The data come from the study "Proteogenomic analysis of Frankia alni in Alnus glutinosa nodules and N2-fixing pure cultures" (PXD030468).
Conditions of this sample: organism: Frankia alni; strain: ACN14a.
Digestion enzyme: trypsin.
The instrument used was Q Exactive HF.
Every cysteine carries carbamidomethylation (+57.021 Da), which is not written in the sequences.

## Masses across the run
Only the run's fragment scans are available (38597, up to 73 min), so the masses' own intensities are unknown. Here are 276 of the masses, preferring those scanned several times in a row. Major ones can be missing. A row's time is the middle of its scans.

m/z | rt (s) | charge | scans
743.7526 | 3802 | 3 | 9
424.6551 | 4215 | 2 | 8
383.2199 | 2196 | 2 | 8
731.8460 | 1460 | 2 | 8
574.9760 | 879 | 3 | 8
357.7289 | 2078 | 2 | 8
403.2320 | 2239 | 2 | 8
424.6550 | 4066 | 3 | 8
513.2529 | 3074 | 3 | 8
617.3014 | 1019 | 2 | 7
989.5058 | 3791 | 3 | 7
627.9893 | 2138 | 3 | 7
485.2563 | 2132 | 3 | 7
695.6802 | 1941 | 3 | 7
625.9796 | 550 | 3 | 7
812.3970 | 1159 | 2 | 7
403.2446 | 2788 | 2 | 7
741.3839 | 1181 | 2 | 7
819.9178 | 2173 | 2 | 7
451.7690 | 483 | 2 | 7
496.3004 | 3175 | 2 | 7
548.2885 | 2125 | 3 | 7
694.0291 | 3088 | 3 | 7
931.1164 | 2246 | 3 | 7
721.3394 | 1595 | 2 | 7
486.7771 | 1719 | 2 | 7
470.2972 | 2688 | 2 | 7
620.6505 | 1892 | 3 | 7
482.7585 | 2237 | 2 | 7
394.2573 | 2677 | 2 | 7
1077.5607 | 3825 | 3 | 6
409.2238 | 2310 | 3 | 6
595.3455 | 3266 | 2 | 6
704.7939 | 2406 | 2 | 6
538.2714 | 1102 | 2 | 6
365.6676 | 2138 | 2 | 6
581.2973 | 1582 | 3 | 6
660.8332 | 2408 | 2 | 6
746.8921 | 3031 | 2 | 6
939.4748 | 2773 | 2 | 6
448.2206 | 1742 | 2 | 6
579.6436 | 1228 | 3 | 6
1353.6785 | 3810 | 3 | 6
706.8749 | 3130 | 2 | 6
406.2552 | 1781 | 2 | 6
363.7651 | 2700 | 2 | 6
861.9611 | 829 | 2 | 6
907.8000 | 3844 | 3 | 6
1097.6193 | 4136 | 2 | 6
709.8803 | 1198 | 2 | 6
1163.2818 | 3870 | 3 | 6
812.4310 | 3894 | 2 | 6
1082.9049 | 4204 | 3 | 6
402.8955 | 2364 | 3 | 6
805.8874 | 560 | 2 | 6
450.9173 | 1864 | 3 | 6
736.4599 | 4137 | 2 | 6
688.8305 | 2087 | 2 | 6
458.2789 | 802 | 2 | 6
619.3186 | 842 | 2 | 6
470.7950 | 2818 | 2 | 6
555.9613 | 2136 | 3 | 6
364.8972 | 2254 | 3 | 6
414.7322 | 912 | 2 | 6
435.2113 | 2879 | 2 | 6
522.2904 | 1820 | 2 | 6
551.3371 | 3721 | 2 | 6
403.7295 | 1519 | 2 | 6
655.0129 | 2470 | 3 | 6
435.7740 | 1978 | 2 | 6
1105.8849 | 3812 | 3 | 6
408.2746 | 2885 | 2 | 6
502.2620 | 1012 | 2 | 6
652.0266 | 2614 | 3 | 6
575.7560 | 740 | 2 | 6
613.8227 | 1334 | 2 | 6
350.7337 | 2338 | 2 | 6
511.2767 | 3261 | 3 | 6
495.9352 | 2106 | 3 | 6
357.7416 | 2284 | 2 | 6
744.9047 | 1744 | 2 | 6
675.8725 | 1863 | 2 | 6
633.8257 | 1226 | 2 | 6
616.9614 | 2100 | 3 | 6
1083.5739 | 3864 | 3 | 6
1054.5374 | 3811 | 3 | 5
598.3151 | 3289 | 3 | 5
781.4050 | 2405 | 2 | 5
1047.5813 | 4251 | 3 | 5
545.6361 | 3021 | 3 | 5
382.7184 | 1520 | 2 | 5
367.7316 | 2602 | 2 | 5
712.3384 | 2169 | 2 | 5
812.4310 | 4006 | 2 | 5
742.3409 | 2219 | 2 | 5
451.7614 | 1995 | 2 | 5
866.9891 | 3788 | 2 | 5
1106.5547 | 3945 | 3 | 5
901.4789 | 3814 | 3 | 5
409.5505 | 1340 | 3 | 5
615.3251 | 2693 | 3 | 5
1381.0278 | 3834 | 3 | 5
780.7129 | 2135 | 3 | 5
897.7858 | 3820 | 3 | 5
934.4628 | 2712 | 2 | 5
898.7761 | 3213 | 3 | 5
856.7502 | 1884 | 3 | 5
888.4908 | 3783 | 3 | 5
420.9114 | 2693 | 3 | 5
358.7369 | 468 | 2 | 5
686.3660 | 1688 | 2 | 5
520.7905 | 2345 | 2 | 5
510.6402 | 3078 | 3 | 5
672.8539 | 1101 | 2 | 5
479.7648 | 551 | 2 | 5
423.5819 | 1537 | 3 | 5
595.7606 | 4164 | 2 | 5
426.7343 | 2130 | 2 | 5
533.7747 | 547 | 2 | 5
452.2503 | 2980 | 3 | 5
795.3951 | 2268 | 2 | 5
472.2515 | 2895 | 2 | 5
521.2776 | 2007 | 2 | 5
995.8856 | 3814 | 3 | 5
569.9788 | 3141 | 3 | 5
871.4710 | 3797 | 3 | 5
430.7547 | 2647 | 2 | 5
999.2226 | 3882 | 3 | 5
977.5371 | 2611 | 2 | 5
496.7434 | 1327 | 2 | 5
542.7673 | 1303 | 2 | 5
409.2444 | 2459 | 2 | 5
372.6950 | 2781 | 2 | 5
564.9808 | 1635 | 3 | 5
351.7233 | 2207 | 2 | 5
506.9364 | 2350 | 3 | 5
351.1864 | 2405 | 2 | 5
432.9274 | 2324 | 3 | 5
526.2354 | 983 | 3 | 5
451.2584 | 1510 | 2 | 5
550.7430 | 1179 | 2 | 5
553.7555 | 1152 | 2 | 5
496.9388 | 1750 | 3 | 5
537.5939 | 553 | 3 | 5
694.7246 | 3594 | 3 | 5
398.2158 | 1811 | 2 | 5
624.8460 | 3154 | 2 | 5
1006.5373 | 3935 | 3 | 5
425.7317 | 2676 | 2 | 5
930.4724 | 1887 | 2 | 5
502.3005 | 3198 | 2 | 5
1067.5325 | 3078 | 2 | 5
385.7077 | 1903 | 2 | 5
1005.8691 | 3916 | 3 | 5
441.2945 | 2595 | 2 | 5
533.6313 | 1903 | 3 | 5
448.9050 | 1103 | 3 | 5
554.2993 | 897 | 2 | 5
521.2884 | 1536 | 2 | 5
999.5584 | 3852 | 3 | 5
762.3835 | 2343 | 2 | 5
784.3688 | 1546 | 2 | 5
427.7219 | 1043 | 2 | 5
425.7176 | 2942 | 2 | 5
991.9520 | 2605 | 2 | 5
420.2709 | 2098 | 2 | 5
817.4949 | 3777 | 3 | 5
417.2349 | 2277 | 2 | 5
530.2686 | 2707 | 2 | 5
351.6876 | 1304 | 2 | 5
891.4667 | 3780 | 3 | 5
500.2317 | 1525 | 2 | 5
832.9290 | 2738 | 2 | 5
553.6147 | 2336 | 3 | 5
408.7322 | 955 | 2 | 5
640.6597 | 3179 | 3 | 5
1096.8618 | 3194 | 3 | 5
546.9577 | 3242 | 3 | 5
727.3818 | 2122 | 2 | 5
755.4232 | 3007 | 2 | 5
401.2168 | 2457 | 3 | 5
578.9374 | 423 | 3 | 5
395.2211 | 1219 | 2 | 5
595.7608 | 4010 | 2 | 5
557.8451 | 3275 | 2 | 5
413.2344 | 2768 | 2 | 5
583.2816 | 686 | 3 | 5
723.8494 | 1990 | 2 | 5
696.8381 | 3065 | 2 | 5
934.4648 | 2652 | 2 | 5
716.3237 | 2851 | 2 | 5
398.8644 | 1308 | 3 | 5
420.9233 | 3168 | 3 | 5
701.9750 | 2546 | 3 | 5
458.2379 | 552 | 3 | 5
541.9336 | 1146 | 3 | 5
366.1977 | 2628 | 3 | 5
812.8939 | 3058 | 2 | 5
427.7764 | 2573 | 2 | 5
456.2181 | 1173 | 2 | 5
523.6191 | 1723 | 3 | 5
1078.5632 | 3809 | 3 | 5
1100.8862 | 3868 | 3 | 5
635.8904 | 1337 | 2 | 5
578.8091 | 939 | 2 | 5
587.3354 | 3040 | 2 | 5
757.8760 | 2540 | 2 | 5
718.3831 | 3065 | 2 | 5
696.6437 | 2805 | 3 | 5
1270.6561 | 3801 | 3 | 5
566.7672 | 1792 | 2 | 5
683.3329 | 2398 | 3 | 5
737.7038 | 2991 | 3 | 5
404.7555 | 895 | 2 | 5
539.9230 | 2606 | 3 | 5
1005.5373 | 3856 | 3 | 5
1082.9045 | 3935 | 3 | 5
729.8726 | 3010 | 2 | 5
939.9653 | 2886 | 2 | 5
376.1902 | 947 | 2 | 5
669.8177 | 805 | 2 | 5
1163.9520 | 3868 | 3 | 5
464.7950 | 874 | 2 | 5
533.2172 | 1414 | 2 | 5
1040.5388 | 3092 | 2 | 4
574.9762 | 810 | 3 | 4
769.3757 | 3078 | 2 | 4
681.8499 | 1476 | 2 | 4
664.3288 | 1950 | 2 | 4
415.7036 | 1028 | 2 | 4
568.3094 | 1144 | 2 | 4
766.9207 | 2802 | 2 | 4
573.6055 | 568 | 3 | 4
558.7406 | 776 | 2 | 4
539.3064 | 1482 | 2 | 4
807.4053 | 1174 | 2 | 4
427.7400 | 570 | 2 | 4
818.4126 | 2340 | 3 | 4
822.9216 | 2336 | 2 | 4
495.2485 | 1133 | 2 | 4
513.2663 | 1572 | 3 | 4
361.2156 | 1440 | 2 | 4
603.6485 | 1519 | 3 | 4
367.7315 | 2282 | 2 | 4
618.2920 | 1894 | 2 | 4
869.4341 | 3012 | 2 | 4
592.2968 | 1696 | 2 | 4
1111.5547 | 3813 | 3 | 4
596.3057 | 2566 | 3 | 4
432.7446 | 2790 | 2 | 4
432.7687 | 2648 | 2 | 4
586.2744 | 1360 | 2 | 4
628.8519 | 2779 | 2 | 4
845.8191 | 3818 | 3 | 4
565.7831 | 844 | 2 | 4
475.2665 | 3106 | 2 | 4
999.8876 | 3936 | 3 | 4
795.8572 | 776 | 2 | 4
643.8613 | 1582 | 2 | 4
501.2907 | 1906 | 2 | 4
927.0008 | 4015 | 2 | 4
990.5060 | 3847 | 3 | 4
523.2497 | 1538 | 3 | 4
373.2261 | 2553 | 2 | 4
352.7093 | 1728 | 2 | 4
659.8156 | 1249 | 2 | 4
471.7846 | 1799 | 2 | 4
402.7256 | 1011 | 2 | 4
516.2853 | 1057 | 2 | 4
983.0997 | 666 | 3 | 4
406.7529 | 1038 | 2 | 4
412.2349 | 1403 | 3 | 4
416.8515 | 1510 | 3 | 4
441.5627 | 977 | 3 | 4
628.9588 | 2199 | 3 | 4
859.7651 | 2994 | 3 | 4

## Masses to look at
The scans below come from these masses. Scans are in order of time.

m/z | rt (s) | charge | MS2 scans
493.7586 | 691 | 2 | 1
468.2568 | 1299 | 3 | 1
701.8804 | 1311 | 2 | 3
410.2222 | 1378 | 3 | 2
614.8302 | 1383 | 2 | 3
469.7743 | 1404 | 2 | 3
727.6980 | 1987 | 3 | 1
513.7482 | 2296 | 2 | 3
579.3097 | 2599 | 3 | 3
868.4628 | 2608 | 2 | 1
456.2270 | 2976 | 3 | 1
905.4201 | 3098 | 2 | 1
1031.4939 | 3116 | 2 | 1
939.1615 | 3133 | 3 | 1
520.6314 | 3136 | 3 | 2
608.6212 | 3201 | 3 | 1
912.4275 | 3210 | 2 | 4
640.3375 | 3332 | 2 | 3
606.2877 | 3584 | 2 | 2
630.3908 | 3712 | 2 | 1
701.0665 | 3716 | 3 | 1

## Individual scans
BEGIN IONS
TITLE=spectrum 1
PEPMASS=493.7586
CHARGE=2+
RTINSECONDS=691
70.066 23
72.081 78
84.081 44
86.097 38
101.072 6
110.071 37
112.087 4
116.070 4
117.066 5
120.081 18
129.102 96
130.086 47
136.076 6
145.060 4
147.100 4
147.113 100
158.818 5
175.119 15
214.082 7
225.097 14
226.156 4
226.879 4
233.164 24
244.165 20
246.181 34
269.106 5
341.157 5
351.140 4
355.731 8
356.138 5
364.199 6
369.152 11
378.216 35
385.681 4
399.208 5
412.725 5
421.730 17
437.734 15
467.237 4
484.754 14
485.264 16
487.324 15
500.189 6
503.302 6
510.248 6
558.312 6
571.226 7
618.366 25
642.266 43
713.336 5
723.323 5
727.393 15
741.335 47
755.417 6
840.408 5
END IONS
Ions assigned: 147.113: y1 +K, 246.181: y2 +V, 487.324: y5 +AAV, 244.165: y5++, 618.366: y6 +M, 755.417: y7 +H, 378.216: y7++, 421.730: y8++ +S, 145.060: b2 +GS, 369.152: b4 +SH, 500.189: b5 +M, 571.226: b6 +A, 642.266: b7 +A, 741.335: b8 +V, 840.408: b9 +V, 129.102: y1-H2O, 130.086: y1-NH3, 412.725: y8-H2O++, 214.082: b3-H2O, 351.140: b4-H2O, 723.323: b8-H2O, 117.066: a2, 341.157: a4, 713.336: a8, 484.754: p-H2O++, 225.097: int. SH, 269.106: int. HM, 356.138: int. SHM, 72.081: Imm-V, 84.081: Imm-K-NH3, 110.071: Imm-H
Peptide: GSSHMAAVVK [almost certain]

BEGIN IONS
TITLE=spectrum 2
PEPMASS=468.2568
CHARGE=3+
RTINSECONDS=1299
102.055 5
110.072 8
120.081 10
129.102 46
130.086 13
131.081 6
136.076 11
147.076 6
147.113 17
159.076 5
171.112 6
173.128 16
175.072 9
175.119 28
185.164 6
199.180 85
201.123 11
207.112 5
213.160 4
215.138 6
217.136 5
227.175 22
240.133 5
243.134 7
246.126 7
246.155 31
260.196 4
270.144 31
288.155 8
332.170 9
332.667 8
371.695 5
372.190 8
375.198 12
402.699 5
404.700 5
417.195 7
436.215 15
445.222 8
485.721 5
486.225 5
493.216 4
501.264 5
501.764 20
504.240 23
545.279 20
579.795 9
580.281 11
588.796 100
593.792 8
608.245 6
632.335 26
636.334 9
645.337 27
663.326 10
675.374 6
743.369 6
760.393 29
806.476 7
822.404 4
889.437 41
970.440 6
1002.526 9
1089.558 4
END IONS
Ions assigned: 175.119: y1 +R, 375.198: y3 +E[Methyl]G, 504.240: y4 +E, 632.335: y5 +K, 760.393: y6 +Q, 889.437: y7 +E, 445.222: y7++, 1002.526: y8 +I, 501.764: y8++, 1089.558: y9 +S, 545.279: y9++, 588.796: y10++ +S, 645.337: y11++ +I, 227.175: b2 +II, 486.225: y4-H2O, 743.369: y6-NH3, 371.695: y6-H2O++, 372.190: y6-NH3++, 436.215: y7-H2O++, 579.795: y10-H2O++, 580.281: y10-NH3++, 636.334: y11-H2O++, 199.180: a2, 147.076: int. SS-CO, 173.128: int. IS-CO, 175.072: int. SS, 201.123: int. IS, 215.138: int. IE-CO, 243.134: int. IE, 270.144: int. ISS-H2O, 288.155: int. ISS, 417.195: int. SSIE, 102.055: Imm-E
Peptide: IISSIEQKEE[Methyl]GR [more likely than not]

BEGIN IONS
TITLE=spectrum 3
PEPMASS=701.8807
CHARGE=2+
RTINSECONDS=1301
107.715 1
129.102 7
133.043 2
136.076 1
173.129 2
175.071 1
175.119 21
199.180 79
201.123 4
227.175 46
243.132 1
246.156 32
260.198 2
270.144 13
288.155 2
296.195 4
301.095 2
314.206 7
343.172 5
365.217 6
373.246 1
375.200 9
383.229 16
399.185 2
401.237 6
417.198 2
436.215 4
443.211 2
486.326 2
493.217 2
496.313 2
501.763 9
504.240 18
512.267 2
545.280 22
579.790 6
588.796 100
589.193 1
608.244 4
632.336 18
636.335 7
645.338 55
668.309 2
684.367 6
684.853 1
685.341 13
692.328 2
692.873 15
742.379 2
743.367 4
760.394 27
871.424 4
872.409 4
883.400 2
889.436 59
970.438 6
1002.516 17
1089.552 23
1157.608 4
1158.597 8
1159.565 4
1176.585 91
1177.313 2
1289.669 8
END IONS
Ions assigned: 175.119: y1 +R, 375.200: y3 +E[Methyl]G, 504.240: y4 +E, 632.336: y5 +K, 760.394: y6 +Q, 889.436: y7 +E, 1002.516: y8 +I, 501.763: y8++, 1089.552: y9 +S, 545.280: y9++, 1176.585: y10 +S, 588.796: y10++, 1289.669: y11 +I, 645.338: y11++, 227.175: b2 +II, 314.206: b3 +S, 401.237: b4 +S, 742.379: y6-H2O, 743.367: y6-NH3, 871.424: y7-H2O, 872.409: y7-NH3, 436.215: y7-H2O++, 1159.565: y10-NH3, 579.790: y10-H2O++, 636.335: y11-H2O++, 296.195: b3-H2O, 383.229: b4-H2O, 496.313: b5-H2O, 199.180: a2, 373.246: a4, 692.873: p-H2O++, 173.129: int. IS-CO, 175.071: int. SS, 201.123: int. IS, 243.132: int. IE, 270.144: int. ISS-H2O, 288.155: int. ISS, 417.198: int. SSIE
Peptide: IISSIEQKEE[Methyl]GR [about even] or IISSIEQKEEGR[Methyl] [less likely] or IISSIEQKE[Methyl]EGR [less likely]
Same sequence; the site is what is uncertain.

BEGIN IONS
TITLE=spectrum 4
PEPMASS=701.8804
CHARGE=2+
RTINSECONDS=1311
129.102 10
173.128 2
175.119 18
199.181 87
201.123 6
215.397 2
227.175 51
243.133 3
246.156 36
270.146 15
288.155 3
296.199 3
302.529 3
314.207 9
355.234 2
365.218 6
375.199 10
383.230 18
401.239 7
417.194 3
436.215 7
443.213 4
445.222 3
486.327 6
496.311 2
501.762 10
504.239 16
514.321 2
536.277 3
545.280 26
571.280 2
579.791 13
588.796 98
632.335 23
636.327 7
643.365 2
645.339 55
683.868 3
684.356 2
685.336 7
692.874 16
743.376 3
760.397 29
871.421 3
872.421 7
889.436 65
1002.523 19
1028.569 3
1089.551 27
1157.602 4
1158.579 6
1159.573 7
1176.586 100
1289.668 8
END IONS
Ions assigned: 175.119: y1 +R, 375.199: y3 +E[Methyl]G, 504.239: y4 +E, 632.335: y5 +K, 760.397: y6 +Q, 889.436: y7 +E, 445.222: y7++, 1002.523: y8 +I, 501.762: y8++, 1089.551: y9 +S, 545.280: y9++, 1176.586: y10 +S, 588.796: y10++, 1289.668: y11 +I, 645.339: y11++, 227.175: b2 +II, 314.207: b3 +S, 401.239: b4 +S, 514.321: b5 +I, 643.365: b6 +E, 1028.569: b9 +QKE, 871.421: y7-H2O, 436.215: y7-H2O++, 536.277: y9-H2O++, 1158.579: y10-H2O, 579.791: y10-H2O++, 636.327: y11-H2O++, 296.199: b3-H2O, 383.230: b4-H2O, 496.311: b5-H2O, 199.181: a2, 486.327: a5, 692.874: p-H2O++, 173.128: int. IS-CO, 201.123: int. IS, 243.133: int. IE, 270.146: int. ISS-H2O, 288.155: int. ISS, 417.194: int. SSIE, 1159.573: y10-H2O 13C
Peptide: IISSIEQKEE[Methyl]GR [about even] or IISSIEQKEEGR[Methyl] [less likely]
Same sequence; the site is what is uncertain.

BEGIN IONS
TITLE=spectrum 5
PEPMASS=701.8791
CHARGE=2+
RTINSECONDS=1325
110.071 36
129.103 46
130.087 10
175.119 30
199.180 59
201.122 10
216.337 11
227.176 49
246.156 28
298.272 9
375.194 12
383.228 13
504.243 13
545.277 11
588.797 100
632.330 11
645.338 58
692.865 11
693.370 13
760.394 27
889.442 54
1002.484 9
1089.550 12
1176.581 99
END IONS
Ions assigned: 175.119: y1 +R, 375.194: y3 +E[Methyl]G, 504.243: y4 +E, 632.330: y5 +K, 760.394: y6 +Q, 889.442: y7 +E, 1089.550: y9 +SI, 545.277: y9++, 1176.581: y10 +S, 588.797: y10++, 645.338: y11++ +I, 227.176: b2 +II, 383.228: b4-H2O, 199.180: a2, 692.865: p-H2O++, 693.370: p-NH3++, 201.122: int. IS
Peptide: IISSIEQKEE[Methyl]GR [about even] or IISSIEQKE[Methyl]EGR [less likely]
Same sequence; the site is what is uncertain.

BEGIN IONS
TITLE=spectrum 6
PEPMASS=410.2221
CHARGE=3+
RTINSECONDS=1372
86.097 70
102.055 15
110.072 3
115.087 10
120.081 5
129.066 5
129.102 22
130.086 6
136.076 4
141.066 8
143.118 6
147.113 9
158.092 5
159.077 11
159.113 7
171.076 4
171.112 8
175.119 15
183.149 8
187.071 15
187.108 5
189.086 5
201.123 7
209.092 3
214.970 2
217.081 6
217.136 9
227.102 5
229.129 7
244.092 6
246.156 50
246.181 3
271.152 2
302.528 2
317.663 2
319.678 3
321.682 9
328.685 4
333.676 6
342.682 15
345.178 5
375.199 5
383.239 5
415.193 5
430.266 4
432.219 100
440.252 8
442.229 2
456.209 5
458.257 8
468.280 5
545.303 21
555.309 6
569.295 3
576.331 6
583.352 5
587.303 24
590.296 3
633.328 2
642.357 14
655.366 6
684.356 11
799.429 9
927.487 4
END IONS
Ions assigned: 175.119: y1 +R, 246.156: y2 +A, 375.199: y3 +E, 432.219: y4 +G, 545.303: y5 +L, 642.357: y6 +P, 321.682: y6++, 217.081: b2 +TD, 345.178: b3 +K, 458.257: b4 +I, 587.303: b5 +E, 684.356: b6 +P, 342.682: b6++, 158.092: y1-NH3, 229.129: y2-NH3, 415.193: y4-NH3, 440.252: b4-H2O, 569.295: b5-H2O, 333.676: b6-H2O++, 189.086: a2, 430.266: a4, 143.118: int. LG-CO, 159.077: int. GE-CO, 171.112: int. LG, 187.071: int. GE, 209.092: int. EP-H2O, 227.102: int. EP, 468.280: int. KIEP, 86.097: Imm-L/I, 102.055: Imm-E
Peptide: TDKIEPLGEAR [more likely than not] or TDKLEPLGEAR [less likely]
Mass alone cannot separate the I and L versions.

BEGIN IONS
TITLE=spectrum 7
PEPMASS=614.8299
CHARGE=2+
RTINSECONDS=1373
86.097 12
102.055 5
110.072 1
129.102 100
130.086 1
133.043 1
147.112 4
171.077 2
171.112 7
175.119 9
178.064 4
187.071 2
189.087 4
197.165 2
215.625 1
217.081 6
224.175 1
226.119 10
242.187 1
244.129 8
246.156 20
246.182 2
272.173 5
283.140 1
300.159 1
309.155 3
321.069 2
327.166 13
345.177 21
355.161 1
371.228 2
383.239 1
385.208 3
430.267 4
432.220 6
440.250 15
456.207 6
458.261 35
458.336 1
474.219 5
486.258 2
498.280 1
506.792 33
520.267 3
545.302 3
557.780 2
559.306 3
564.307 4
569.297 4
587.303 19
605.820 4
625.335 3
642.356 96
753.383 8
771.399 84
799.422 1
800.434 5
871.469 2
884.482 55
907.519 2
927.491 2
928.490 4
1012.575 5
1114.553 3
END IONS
Ions assigned: 175.119: y1 +R, 246.156: y2 +A, 432.220: y4 +GE, 545.302: y5 +L, 642.356: y6 +P, 771.399: y7 +E, 884.482: y8 +I, 1012.575: y9 +K, 506.792: y9++, 564.307: y10++ +D, 217.081: b2 +TD, 345.177: b3 +K, 458.261: b4 +I, 587.303: b5 +E, 625.335: y6-NH3, 753.383: y7-H2O, 498.280: y9-NH3++, 327.166: b3-H2O, 440.250: b4-H2O, 569.297: b5-H2O, 189.087: a2, 430.267: a4, 559.306: a5, 605.820: p-H2O++, 171.112: int. LG, 187.071: int. GE, 242.187: int. KI, 244.129: int. DK, 371.228: int. KIE, 486.258: int. DKIE, 86.097: Imm-L/I, 102.055: Imm-E
Peptide: TDKIEPLGEAR [more likely than not] or TDKLEPLGEAR [less likely]
Mass alone cannot separate the I and L versions.

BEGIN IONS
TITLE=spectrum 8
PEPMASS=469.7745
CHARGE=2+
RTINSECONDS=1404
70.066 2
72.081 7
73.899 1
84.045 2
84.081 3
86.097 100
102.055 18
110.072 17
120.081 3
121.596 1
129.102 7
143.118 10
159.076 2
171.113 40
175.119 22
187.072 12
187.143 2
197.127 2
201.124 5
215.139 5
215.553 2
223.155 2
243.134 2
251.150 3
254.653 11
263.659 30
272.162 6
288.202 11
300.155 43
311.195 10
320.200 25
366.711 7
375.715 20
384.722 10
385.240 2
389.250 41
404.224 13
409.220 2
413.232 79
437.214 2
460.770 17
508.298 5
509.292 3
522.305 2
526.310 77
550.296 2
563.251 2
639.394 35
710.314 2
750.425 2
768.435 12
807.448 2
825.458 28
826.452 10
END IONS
Ions assigned: 175.119: y1 +R, 288.202: y2 +L, 389.250: y3 +T, 526.310: y4 +H, 263.659: y4++, 639.394: y5 +I, 320.200: y5++, 768.435: y6 +E, 384.722: y6++, 171.113: b2 +VA, 300.155: b3 +E, 550.296: b5 +IH, 508.298: y4-H2O, 254.653: y4-H2O++, 311.195: y5-H2O++, 750.425: y6-H2O, 375.715: y6-H2O++, 143.118: a2, 272.162: a3, 522.305: a5, 460.770: p-H2O++, 187.143: int. TL-CO, 197.127: int. TL-H2O, 215.139: int. TL, 223.155: int. IH-CO, 243.134: int. EI, 251.150: int. IH, 72.081: Imm-V, 84.045: Imm-E-H2O, 86.097: Imm-L/I, 102.055: Imm-E, 110.072: Imm-H
Peptide: VAEIHTLR [highly likely] or GLEIHGKGK [less likely]
The fragments do not clearly separate these candidates.

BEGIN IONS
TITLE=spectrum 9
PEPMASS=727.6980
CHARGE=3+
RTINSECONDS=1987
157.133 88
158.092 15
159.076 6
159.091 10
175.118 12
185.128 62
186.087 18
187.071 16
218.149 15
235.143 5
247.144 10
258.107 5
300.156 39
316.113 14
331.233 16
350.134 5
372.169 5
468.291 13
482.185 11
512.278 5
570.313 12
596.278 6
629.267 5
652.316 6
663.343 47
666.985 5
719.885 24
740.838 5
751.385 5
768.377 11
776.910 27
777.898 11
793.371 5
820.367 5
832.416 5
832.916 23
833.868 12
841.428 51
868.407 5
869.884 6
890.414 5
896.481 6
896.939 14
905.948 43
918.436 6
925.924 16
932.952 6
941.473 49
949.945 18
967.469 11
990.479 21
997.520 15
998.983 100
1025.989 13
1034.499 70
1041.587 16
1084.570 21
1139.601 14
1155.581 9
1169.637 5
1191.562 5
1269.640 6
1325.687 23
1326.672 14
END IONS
Ions assigned: 218.149: y2 +AK, 331.233: y3 +L, 468.291: y4 +H, 1139.601: y10, 570.313: y10++, 1325.687: y12 +GE, 663.343: y12++, 719.885: y13++ +L, 776.910: y14++ +N, 841.428: y15++ +E, 905.948: y16++ +E, 941.473: y17++ +A, 998.983: y18++ +D, 1034.499: y19++ +A, 185.128: b2 +IA, 300.156: b3 +D, 629.267: b6 +AEE, 925.924: b17++, 832.416: y15-H2O++, 832.916: y15-NH3++, 896.939: y16-H2O++, 932.952: y17-NH3++, 990.479: y18-NH3++, 1025.989: y19-NH3++, 157.133: a2, 159.076: int. AD-CO, 187.071: int. AD, 258.107: int. ADA, 316.113: int. DAE
Peptide: IADAEENLGESEVREAHLAK [almost certain]

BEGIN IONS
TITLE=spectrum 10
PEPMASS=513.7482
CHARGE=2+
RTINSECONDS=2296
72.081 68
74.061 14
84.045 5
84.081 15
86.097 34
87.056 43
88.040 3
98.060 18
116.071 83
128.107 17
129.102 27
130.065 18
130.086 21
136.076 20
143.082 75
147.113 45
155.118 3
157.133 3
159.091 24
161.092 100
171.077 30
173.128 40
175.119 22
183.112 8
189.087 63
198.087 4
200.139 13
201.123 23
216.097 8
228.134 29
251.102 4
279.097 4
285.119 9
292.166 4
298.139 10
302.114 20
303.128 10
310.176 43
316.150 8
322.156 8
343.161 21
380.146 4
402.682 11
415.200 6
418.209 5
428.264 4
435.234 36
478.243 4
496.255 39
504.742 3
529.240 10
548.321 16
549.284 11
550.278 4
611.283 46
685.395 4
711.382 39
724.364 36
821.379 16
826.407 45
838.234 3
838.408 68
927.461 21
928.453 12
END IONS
Ions assigned: 147.113: y1 +K, 310.176: y2 +Y, 496.255: y3 +W, 611.283: y4 +D, 724.364: y5 +L, 838.408: y6 +N, 189.087: b2 +ST, 303.128: b3 +N, 129.102: y1-H2O, 130.086: y1-NH3, 292.166: y2-H2O, 478.243: y3-H2O, 821.379: y6-NH3, 171.077: b2-H2O, 285.119: b3-H2O, 161.092: a2, 504.742: p-H2O++, 198.087: int. TN-H2O, 200.139: int. NL-CO, 216.097: int. TN, 228.134: int. NL, 302.114: int. DW, 343.161: int. NLD, 415.200: int. LDW, 529.240: int. NLDW, 74.061: Imm-T, 84.081: Imm-K-NH3, 86.097: Imm-L/I, 87.056: Imm-N, 88.040: Imm-D, 136.076: Imm-Y, 159.091: Imm-W
Peptide: STNLDWYK [almost certain]

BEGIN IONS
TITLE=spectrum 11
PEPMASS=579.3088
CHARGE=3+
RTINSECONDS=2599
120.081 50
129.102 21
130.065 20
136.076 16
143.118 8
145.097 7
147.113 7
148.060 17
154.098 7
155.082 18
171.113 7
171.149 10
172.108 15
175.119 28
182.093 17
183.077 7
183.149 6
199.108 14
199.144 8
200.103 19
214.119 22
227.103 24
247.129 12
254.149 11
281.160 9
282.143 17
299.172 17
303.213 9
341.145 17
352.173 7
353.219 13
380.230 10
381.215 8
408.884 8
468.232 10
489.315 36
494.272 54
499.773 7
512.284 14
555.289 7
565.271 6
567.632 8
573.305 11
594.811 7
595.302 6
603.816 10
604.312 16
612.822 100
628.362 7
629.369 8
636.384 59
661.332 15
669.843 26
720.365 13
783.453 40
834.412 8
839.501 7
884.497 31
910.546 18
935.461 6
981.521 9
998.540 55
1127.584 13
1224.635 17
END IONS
Ions assigned: 175.119: y1 +R, 303.213: y2 +K, 489.315: y4 +SV, 636.384: y5 +F, 783.453: y6 +F, 884.497: y7 +T, 998.540: y8 +N, 499.773: y8++, 1127.584: y9 +E, 1224.635: y10 +P, 612.822: y10++, 669.843: y11++ +N, 200.103: b2 +QA, 299.172: b3 +V, 512.284: b5 +VN, 981.521: y8-NH3, 555.289: y9-H2O++, 603.816: y10-H2O++, 604.312: y10-NH3++, 661.332: y11-NH3++, 182.093: b2-H2O, 183.077: b2-NH3, 281.160: b3-H2O, 282.143: b3-NH3, 380.230: b4-H2O, 381.215: b4-NH3, 494.272: b5-H2O, 720.365: b7-H2O, 834.412: b8-H2O, 935.461: b9-H2O, 172.108: a2, 573.305: p-H2O+++, 143.118: int. AV-CO, 171.113: int. AV, 171.149: int. VV-CO, 199.108: int. PE-CO, 199.144: int. VV, 214.119: int. VN, 227.103: int. PE, 341.145: int. NPE, 120.081: Imm-F
Peptide: QAVVNPENTFFSVKR [almost certain]

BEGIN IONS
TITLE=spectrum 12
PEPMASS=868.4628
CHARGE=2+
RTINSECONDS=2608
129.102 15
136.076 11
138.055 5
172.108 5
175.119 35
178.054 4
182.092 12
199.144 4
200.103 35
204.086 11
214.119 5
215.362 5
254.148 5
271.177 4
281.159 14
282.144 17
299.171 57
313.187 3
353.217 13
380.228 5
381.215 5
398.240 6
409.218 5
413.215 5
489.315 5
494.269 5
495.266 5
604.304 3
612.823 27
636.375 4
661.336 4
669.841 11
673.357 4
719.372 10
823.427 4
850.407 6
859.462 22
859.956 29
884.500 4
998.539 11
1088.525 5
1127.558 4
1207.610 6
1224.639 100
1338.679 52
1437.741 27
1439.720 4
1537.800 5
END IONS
Same neutral mass as scan 11, at another charge and at about the same time. The peaks in common include that scan's y1, y4, y5, y7, y8, y10, y10++ and y11++.
Ions assigned: 175.119: y1 +R, 489.315: y4 +SVK, 636.375: y5 +F, 884.500: y7 +TF, 998.539: y8 +N, 1224.639: y10 +PE, 612.823: y10++, 1338.679: y11 +N, 669.841: y11++, 1437.741: y12 +V, 719.372: y12++, 200.103: b2 +QA, 299.171: b3 +V, 398.240: b4 +V, 1207.610: y10-NH3, 604.304: y10-NH3++, 661.336: y11-NH3++, 182.092: b2-H2O, 281.159: b3-H2O, 282.144: b3-NH3, 380.228: b4-H2O, 381.215: b4-NH3, 494.269: b5-H2O, 172.108: a2, 271.177: a3, 859.462: p-H2O++, 859.956: p-NH3++, 199.144: int. VV, 214.119: int. VN, 313.187: int. VVN
Peptide: QAVVNPENTFFSVKR [almost certain]

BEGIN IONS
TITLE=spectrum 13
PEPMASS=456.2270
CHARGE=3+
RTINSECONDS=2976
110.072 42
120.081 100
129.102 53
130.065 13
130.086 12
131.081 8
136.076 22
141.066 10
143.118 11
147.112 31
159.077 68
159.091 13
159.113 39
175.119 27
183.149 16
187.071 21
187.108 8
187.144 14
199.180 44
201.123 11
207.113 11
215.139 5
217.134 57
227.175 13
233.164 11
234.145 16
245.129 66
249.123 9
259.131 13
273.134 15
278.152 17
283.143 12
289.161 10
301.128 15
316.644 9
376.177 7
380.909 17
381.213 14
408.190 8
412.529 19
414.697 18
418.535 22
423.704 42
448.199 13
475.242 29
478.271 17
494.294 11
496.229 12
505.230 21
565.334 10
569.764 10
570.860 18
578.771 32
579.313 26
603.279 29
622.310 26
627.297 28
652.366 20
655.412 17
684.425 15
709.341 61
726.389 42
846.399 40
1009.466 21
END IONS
Ions assigned: 175.119: y1 +R, 289.161: y2 +N, 475.242: y3 +W, 622.310: y4 +F, 709.341: y5 +S, 846.399: y6 +H, 423.704: y6++, 1009.466: y7 +Y, 578.771: y8++ +F, 627.297: y9++ +P, 418.535: y9+++, 414.697: y6-H2O++, 496.229: y7-H2O++, 569.764: y8-H2O++, 183.149: a2, 408.190: int. PFY, 448.199: int. FYH, 110.072: Imm-H, 120.081: Imm-F, 136.076: Imm-Y, 159.091: Imm-W
Peptide: LPFYHSFWNR [almost certain]

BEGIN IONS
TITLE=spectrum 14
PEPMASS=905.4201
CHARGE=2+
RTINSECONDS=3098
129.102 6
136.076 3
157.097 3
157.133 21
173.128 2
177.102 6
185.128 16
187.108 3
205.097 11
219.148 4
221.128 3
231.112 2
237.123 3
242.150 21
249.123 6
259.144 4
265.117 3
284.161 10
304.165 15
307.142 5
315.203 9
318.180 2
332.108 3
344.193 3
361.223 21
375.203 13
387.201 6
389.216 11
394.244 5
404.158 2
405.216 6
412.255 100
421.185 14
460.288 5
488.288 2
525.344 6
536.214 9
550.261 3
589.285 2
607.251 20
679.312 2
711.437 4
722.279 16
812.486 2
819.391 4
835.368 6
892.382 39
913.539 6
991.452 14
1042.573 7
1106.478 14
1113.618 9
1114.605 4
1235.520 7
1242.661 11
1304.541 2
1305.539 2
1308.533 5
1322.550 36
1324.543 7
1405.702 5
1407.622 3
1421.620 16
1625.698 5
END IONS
Ions assigned: 307.142: y2 +CK, 421.185: y3 +N, 536.214: y4 +D, 607.251: y5 +A, 722.279: y6 +D, 835.368: y7 +L, 892.382: y8 +G, 991.452: y9 +V, 1106.478: y10 +D, 819.391: b8, 129.102: y1-H2O, 404.158: y3-NH3, 304.165: int. GFV, 318.180: int. IGF, 405.216: int. FVSA
Peptide: EIGFVSADVGLDADNCK [almost certain]

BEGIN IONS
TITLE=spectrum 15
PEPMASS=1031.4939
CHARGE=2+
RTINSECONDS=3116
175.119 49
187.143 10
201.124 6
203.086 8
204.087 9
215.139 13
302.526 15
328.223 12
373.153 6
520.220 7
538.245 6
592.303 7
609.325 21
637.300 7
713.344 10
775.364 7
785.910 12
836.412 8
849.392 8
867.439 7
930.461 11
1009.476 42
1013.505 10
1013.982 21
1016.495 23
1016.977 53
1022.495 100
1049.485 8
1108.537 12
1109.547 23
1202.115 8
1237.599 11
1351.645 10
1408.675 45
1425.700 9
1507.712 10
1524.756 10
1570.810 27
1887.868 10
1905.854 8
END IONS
Ions assigned: none
Peptide: not identified

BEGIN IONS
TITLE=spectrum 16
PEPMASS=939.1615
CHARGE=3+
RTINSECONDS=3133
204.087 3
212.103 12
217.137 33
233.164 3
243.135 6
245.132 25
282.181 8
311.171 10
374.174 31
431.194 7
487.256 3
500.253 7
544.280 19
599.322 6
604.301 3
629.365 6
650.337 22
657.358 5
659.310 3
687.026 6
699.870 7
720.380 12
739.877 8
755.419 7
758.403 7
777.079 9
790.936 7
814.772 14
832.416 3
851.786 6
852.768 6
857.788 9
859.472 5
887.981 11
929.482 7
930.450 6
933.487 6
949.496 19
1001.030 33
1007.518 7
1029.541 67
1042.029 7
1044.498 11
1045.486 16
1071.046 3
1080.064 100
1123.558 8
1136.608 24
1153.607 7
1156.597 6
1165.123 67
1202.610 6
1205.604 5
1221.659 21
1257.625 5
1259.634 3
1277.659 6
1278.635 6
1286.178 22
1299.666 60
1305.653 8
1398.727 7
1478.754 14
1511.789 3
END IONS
Ions assigned: 604.301: y6, 1153.607: y11, 755.419: y14++ +LSR, 790.936: y15++ +A, 859.472: y16++ +H, 887.981: y17++ +G, 1001.030: y19++ +PE, 1029.541: y20++ +G, 1080.064: y21++ +T, 1136.608: y22++ +I, 1165.123: y23++ +G, 1221.659: y24++ +L, 814.772: y24+++, 1286.178: y25++ +E, 857.788: y25+++, 245.132: b2 +MI, 374.174: b3 +E, 487.256: b4 +L, 544.280: b5 +G, 657.358: b6 +I, 758.403: b7 +T, 1071.046: y21-H2O++, 1156.597: y23-NH3++, 1277.659: y25-NH3++, 217.137: a2, 629.365: a6, 933.487: p-NH3+++, 243.135: int. IE
Peptide: MIELGITGPEGHALSRPPVLE[Methyl]GEATAR [more likely than not] or MIELGITGPEGHALSRPPVLEGE[Methyl]ATAR [less likely] or MIELGITGPEGHALSR[Methyl]PPVLEGEATAR [less likely]
Same sequence; the site is what is uncertain.

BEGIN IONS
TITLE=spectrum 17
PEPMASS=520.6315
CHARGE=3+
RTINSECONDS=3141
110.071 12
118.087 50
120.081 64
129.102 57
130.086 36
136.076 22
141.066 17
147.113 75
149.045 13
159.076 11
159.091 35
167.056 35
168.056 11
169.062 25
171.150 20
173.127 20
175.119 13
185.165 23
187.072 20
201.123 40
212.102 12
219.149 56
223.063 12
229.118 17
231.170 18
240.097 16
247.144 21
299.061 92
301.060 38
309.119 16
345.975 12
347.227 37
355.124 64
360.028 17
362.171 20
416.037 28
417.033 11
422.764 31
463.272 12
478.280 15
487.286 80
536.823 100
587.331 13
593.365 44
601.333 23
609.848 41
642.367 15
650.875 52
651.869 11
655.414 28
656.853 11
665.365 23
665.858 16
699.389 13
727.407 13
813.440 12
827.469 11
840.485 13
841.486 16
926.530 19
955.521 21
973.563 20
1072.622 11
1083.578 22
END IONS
Ions assigned: none
Peptide: none found

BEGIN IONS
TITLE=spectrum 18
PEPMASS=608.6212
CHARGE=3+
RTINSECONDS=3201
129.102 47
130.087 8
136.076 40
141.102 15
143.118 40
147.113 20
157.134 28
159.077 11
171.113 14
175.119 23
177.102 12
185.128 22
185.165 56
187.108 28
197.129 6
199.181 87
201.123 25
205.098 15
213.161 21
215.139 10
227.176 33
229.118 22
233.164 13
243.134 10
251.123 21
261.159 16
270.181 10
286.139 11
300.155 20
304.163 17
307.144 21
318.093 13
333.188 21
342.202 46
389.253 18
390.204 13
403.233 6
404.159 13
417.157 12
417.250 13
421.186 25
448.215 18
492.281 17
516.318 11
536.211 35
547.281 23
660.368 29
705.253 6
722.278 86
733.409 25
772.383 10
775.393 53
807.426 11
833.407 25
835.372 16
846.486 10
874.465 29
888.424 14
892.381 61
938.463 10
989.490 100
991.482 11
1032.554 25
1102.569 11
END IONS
Ions assigned: none
Peptide: none found

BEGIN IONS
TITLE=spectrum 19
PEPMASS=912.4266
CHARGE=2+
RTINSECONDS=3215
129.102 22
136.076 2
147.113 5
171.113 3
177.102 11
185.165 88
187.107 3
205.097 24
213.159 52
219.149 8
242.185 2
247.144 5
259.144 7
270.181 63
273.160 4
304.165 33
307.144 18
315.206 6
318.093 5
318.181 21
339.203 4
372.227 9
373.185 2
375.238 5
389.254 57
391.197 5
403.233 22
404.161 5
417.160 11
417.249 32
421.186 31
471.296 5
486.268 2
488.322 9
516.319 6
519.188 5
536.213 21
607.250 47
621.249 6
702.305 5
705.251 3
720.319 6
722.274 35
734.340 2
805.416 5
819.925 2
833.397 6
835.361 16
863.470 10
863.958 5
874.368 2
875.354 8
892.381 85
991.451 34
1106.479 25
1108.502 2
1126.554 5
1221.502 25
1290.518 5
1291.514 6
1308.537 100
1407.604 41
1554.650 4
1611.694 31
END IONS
Relative to scan 14, the neutral mass is about 14.01 Da heavier. Shared peaks include scan 14's y3, y4, y5, y6, y7, y8, y9 and y10. Moved by the same mass: that scan's b8 to 833.397.
Ions assigned: 147.113: y1 +K, 307.144: y2 +C, 421.186: y3 +N, 536.213: y4 +D, 607.250: y5 +A, 722.274: y6 +D, 835.361: y7 +L, 892.381: y8 +G, 991.451: y9 +V, 1106.479: y10 +D, 833.397: b8, 129.102: y1-H2O, 404.161: y3-NH3, 519.188: y4-NH3, 705.251: y6-NH3, 874.368: y8-H2O, 875.354: y8-NH3, 270.181: int. VGL, 304.165: int. GFV, 318.181: int. IGF, 391.197: int. GFVS, 417.249: int. IGFV
Peptide: E[Methyl]IGFVSADVGLDADNCK [more likely than not]

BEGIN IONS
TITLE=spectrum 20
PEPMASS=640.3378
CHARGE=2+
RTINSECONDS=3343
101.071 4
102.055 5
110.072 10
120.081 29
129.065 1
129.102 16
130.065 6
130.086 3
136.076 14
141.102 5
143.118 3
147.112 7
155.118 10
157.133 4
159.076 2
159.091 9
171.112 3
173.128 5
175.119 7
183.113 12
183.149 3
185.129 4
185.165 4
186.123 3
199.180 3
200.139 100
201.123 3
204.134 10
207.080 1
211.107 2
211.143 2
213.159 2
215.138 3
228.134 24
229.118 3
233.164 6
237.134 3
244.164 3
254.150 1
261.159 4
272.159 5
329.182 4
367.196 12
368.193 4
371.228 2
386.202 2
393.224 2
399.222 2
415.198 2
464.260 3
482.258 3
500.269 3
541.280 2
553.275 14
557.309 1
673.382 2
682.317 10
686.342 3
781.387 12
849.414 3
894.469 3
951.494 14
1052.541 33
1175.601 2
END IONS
Ions assigned: 147.112: y1 +K, 204.134: y2 +G, 367.196: y3 +Y, 553.275: y4 +W, 682.317: y5 +E, 781.387: y6 +V, 894.469: y7 +L, 951.494: y8 +G, 1052.541: y9 +T, 228.134: b2 +NI, 329.182: b3 +T, 386.202: b4 +G, 129.102: y1-H2O, 130.086: y1-NH3, 186.123: y2-H2O, 211.107: b2-NH3, 368.193: b4-H2O, 482.258: b5-NH3, 200.139: a2, 143.118: int. GL-CO, 159.076: int. TG, 171.112: int. GL, 185.165: int. LV-CO, 201.123: int. VE-CO, 213.159: int. LV, 215.138: int. IT, 229.118: int. VE, 254.150: int. ITG-H2O, 272.159: int. ITG, 371.228: int. TGLV, 399.222: int. GLVE, 415.198: int. VEW, 102.055: Imm-E, 136.076: Imm-Y, 159.091: Imm-W
Peptide: NITGLVEWYGK [more likely than not] or NLTGLVEWYGK [less likely]
Mass alone cannot separate the I and L versions.

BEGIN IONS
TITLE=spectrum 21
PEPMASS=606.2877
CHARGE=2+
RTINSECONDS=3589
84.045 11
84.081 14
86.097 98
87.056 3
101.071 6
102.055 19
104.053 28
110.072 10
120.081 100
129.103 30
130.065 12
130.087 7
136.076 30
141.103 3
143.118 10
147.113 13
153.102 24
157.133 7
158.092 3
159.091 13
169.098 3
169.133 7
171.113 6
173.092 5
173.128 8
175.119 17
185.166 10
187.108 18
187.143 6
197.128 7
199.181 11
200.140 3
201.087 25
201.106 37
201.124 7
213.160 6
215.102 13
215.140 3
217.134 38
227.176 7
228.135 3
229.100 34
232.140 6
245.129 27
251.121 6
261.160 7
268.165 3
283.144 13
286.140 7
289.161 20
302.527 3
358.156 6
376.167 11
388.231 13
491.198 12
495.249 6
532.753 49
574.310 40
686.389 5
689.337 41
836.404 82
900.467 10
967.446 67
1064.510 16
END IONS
Ions assigned: 175.119: y1 +R, 232.140: y2 +G, 289.161: y3 +G, 388.231: y4 +V, 574.310: y5 +W, 689.337: y6 +D, 836.404: y7 +F, 967.446: y8 +M, 532.753: y9++ +P, 245.129: b2 +FP, 376.167: b3 +M, 158.092: y1-NH3, 358.156: b3-H2O, 217.134: a2, 201.106: int. PM-CO, 229.100: int. PM, 491.198: int. PMFD, 104.053: Imm-M, 120.081: Imm-F, 159.091: Imm-W
Peptide: FPMFDWVGGR [almost certain]

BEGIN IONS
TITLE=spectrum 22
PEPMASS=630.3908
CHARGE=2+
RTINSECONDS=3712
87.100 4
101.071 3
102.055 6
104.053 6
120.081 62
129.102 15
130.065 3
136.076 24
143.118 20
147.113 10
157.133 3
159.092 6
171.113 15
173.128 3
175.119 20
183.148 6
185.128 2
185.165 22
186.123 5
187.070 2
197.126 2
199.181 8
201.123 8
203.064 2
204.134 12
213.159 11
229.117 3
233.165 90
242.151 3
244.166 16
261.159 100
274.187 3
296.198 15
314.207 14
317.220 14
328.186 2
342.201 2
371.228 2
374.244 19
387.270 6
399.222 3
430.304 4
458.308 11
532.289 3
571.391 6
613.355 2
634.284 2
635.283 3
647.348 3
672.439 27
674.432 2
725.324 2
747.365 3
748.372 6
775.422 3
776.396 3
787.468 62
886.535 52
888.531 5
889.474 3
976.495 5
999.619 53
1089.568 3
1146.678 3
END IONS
Ions assigned: 175.119: y1 +R, 274.187: y2 +V, 387.270: y3 +L, 458.308: y4 +A, 571.391: y5 +L, 672.439: y6 +T, 787.468: y7 +D, 886.535: y8 +V, 999.619: y9 +L, 1146.678: y10 +F, 261.159: b2 +LF, 374.244: b3 +L, 233.165: a2, 157.133: int. LA-CO, 185.128: int. LA, 185.165: int. LV-CO, 213.159: int. LV, 328.186: int. LVD, 120.081: Imm-F
Peptide: LFLVDTLALVR [almost certain]

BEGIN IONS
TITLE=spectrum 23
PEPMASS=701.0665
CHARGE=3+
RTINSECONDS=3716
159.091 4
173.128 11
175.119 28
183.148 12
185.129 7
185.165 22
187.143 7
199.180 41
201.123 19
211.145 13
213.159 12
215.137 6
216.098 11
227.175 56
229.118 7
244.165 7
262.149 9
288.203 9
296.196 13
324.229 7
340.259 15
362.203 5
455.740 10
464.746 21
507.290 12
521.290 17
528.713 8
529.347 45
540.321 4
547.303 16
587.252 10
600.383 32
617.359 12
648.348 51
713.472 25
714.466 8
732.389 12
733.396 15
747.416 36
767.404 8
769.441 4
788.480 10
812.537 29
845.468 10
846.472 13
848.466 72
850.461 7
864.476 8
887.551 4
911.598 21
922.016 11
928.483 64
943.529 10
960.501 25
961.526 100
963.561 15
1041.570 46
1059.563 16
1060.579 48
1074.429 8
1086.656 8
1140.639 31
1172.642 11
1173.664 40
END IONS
Ions assigned: 175.119: y1 +R, 288.203: y2 +L, 547.303: y4 +QM, 648.348: y5 +T, 747.416: y6 +V, 848.466: y7 +T, 540.321: b5, 928.483: b9, 464.746: b9++, 1041.570: b10 +L, 521.290: b10++, 1140.639: b11 +V, 943.529: y8-H2O, 262.149: b5-NH3++, 455.740: b9-H2O++, 769.441: b15-NH3++
Peptide: LRNGVTATDLVLTVTQMLR [almost certain]

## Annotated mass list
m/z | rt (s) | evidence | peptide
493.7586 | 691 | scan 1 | GSSHMAAVVK
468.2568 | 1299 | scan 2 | IISSIEQKEE[Methyl]GR (uncertain)
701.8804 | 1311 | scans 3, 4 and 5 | IISSIEQKEE[Methyl]GR (uncertain)
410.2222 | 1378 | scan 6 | TDKIEPLGEAR (I or L uncertain)
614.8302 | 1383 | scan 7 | TDKIEPLGEAR (I or L uncertain)
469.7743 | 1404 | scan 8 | VAEIHTLR
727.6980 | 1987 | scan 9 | IADAEENLGESEVREAHLAK
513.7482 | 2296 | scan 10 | STNLDWYK
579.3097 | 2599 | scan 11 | QAVVNPENTFFSVKR
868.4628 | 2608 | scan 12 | QAVVNPENTFFSVKR
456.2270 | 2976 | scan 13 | LPFYHSFWNR
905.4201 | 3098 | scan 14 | EIGFVSADVGLDADNCK
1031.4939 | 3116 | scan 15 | unknown
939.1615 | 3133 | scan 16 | MIELGITGPEGHALSRPPVLE[Methyl]GEATAR (uncertain)
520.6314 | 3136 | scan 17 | unknown
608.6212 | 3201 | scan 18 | unknown
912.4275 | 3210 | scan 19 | E[Methyl]IGFVSADVGLDADNCK (uncertain)
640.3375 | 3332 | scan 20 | NITGLVEWYGK (I or L uncertain)
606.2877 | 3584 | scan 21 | FPMFDWVGGR
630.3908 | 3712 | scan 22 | LFLVDTLALVR
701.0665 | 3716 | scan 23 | LRNGVTATDLVLTVTQMLR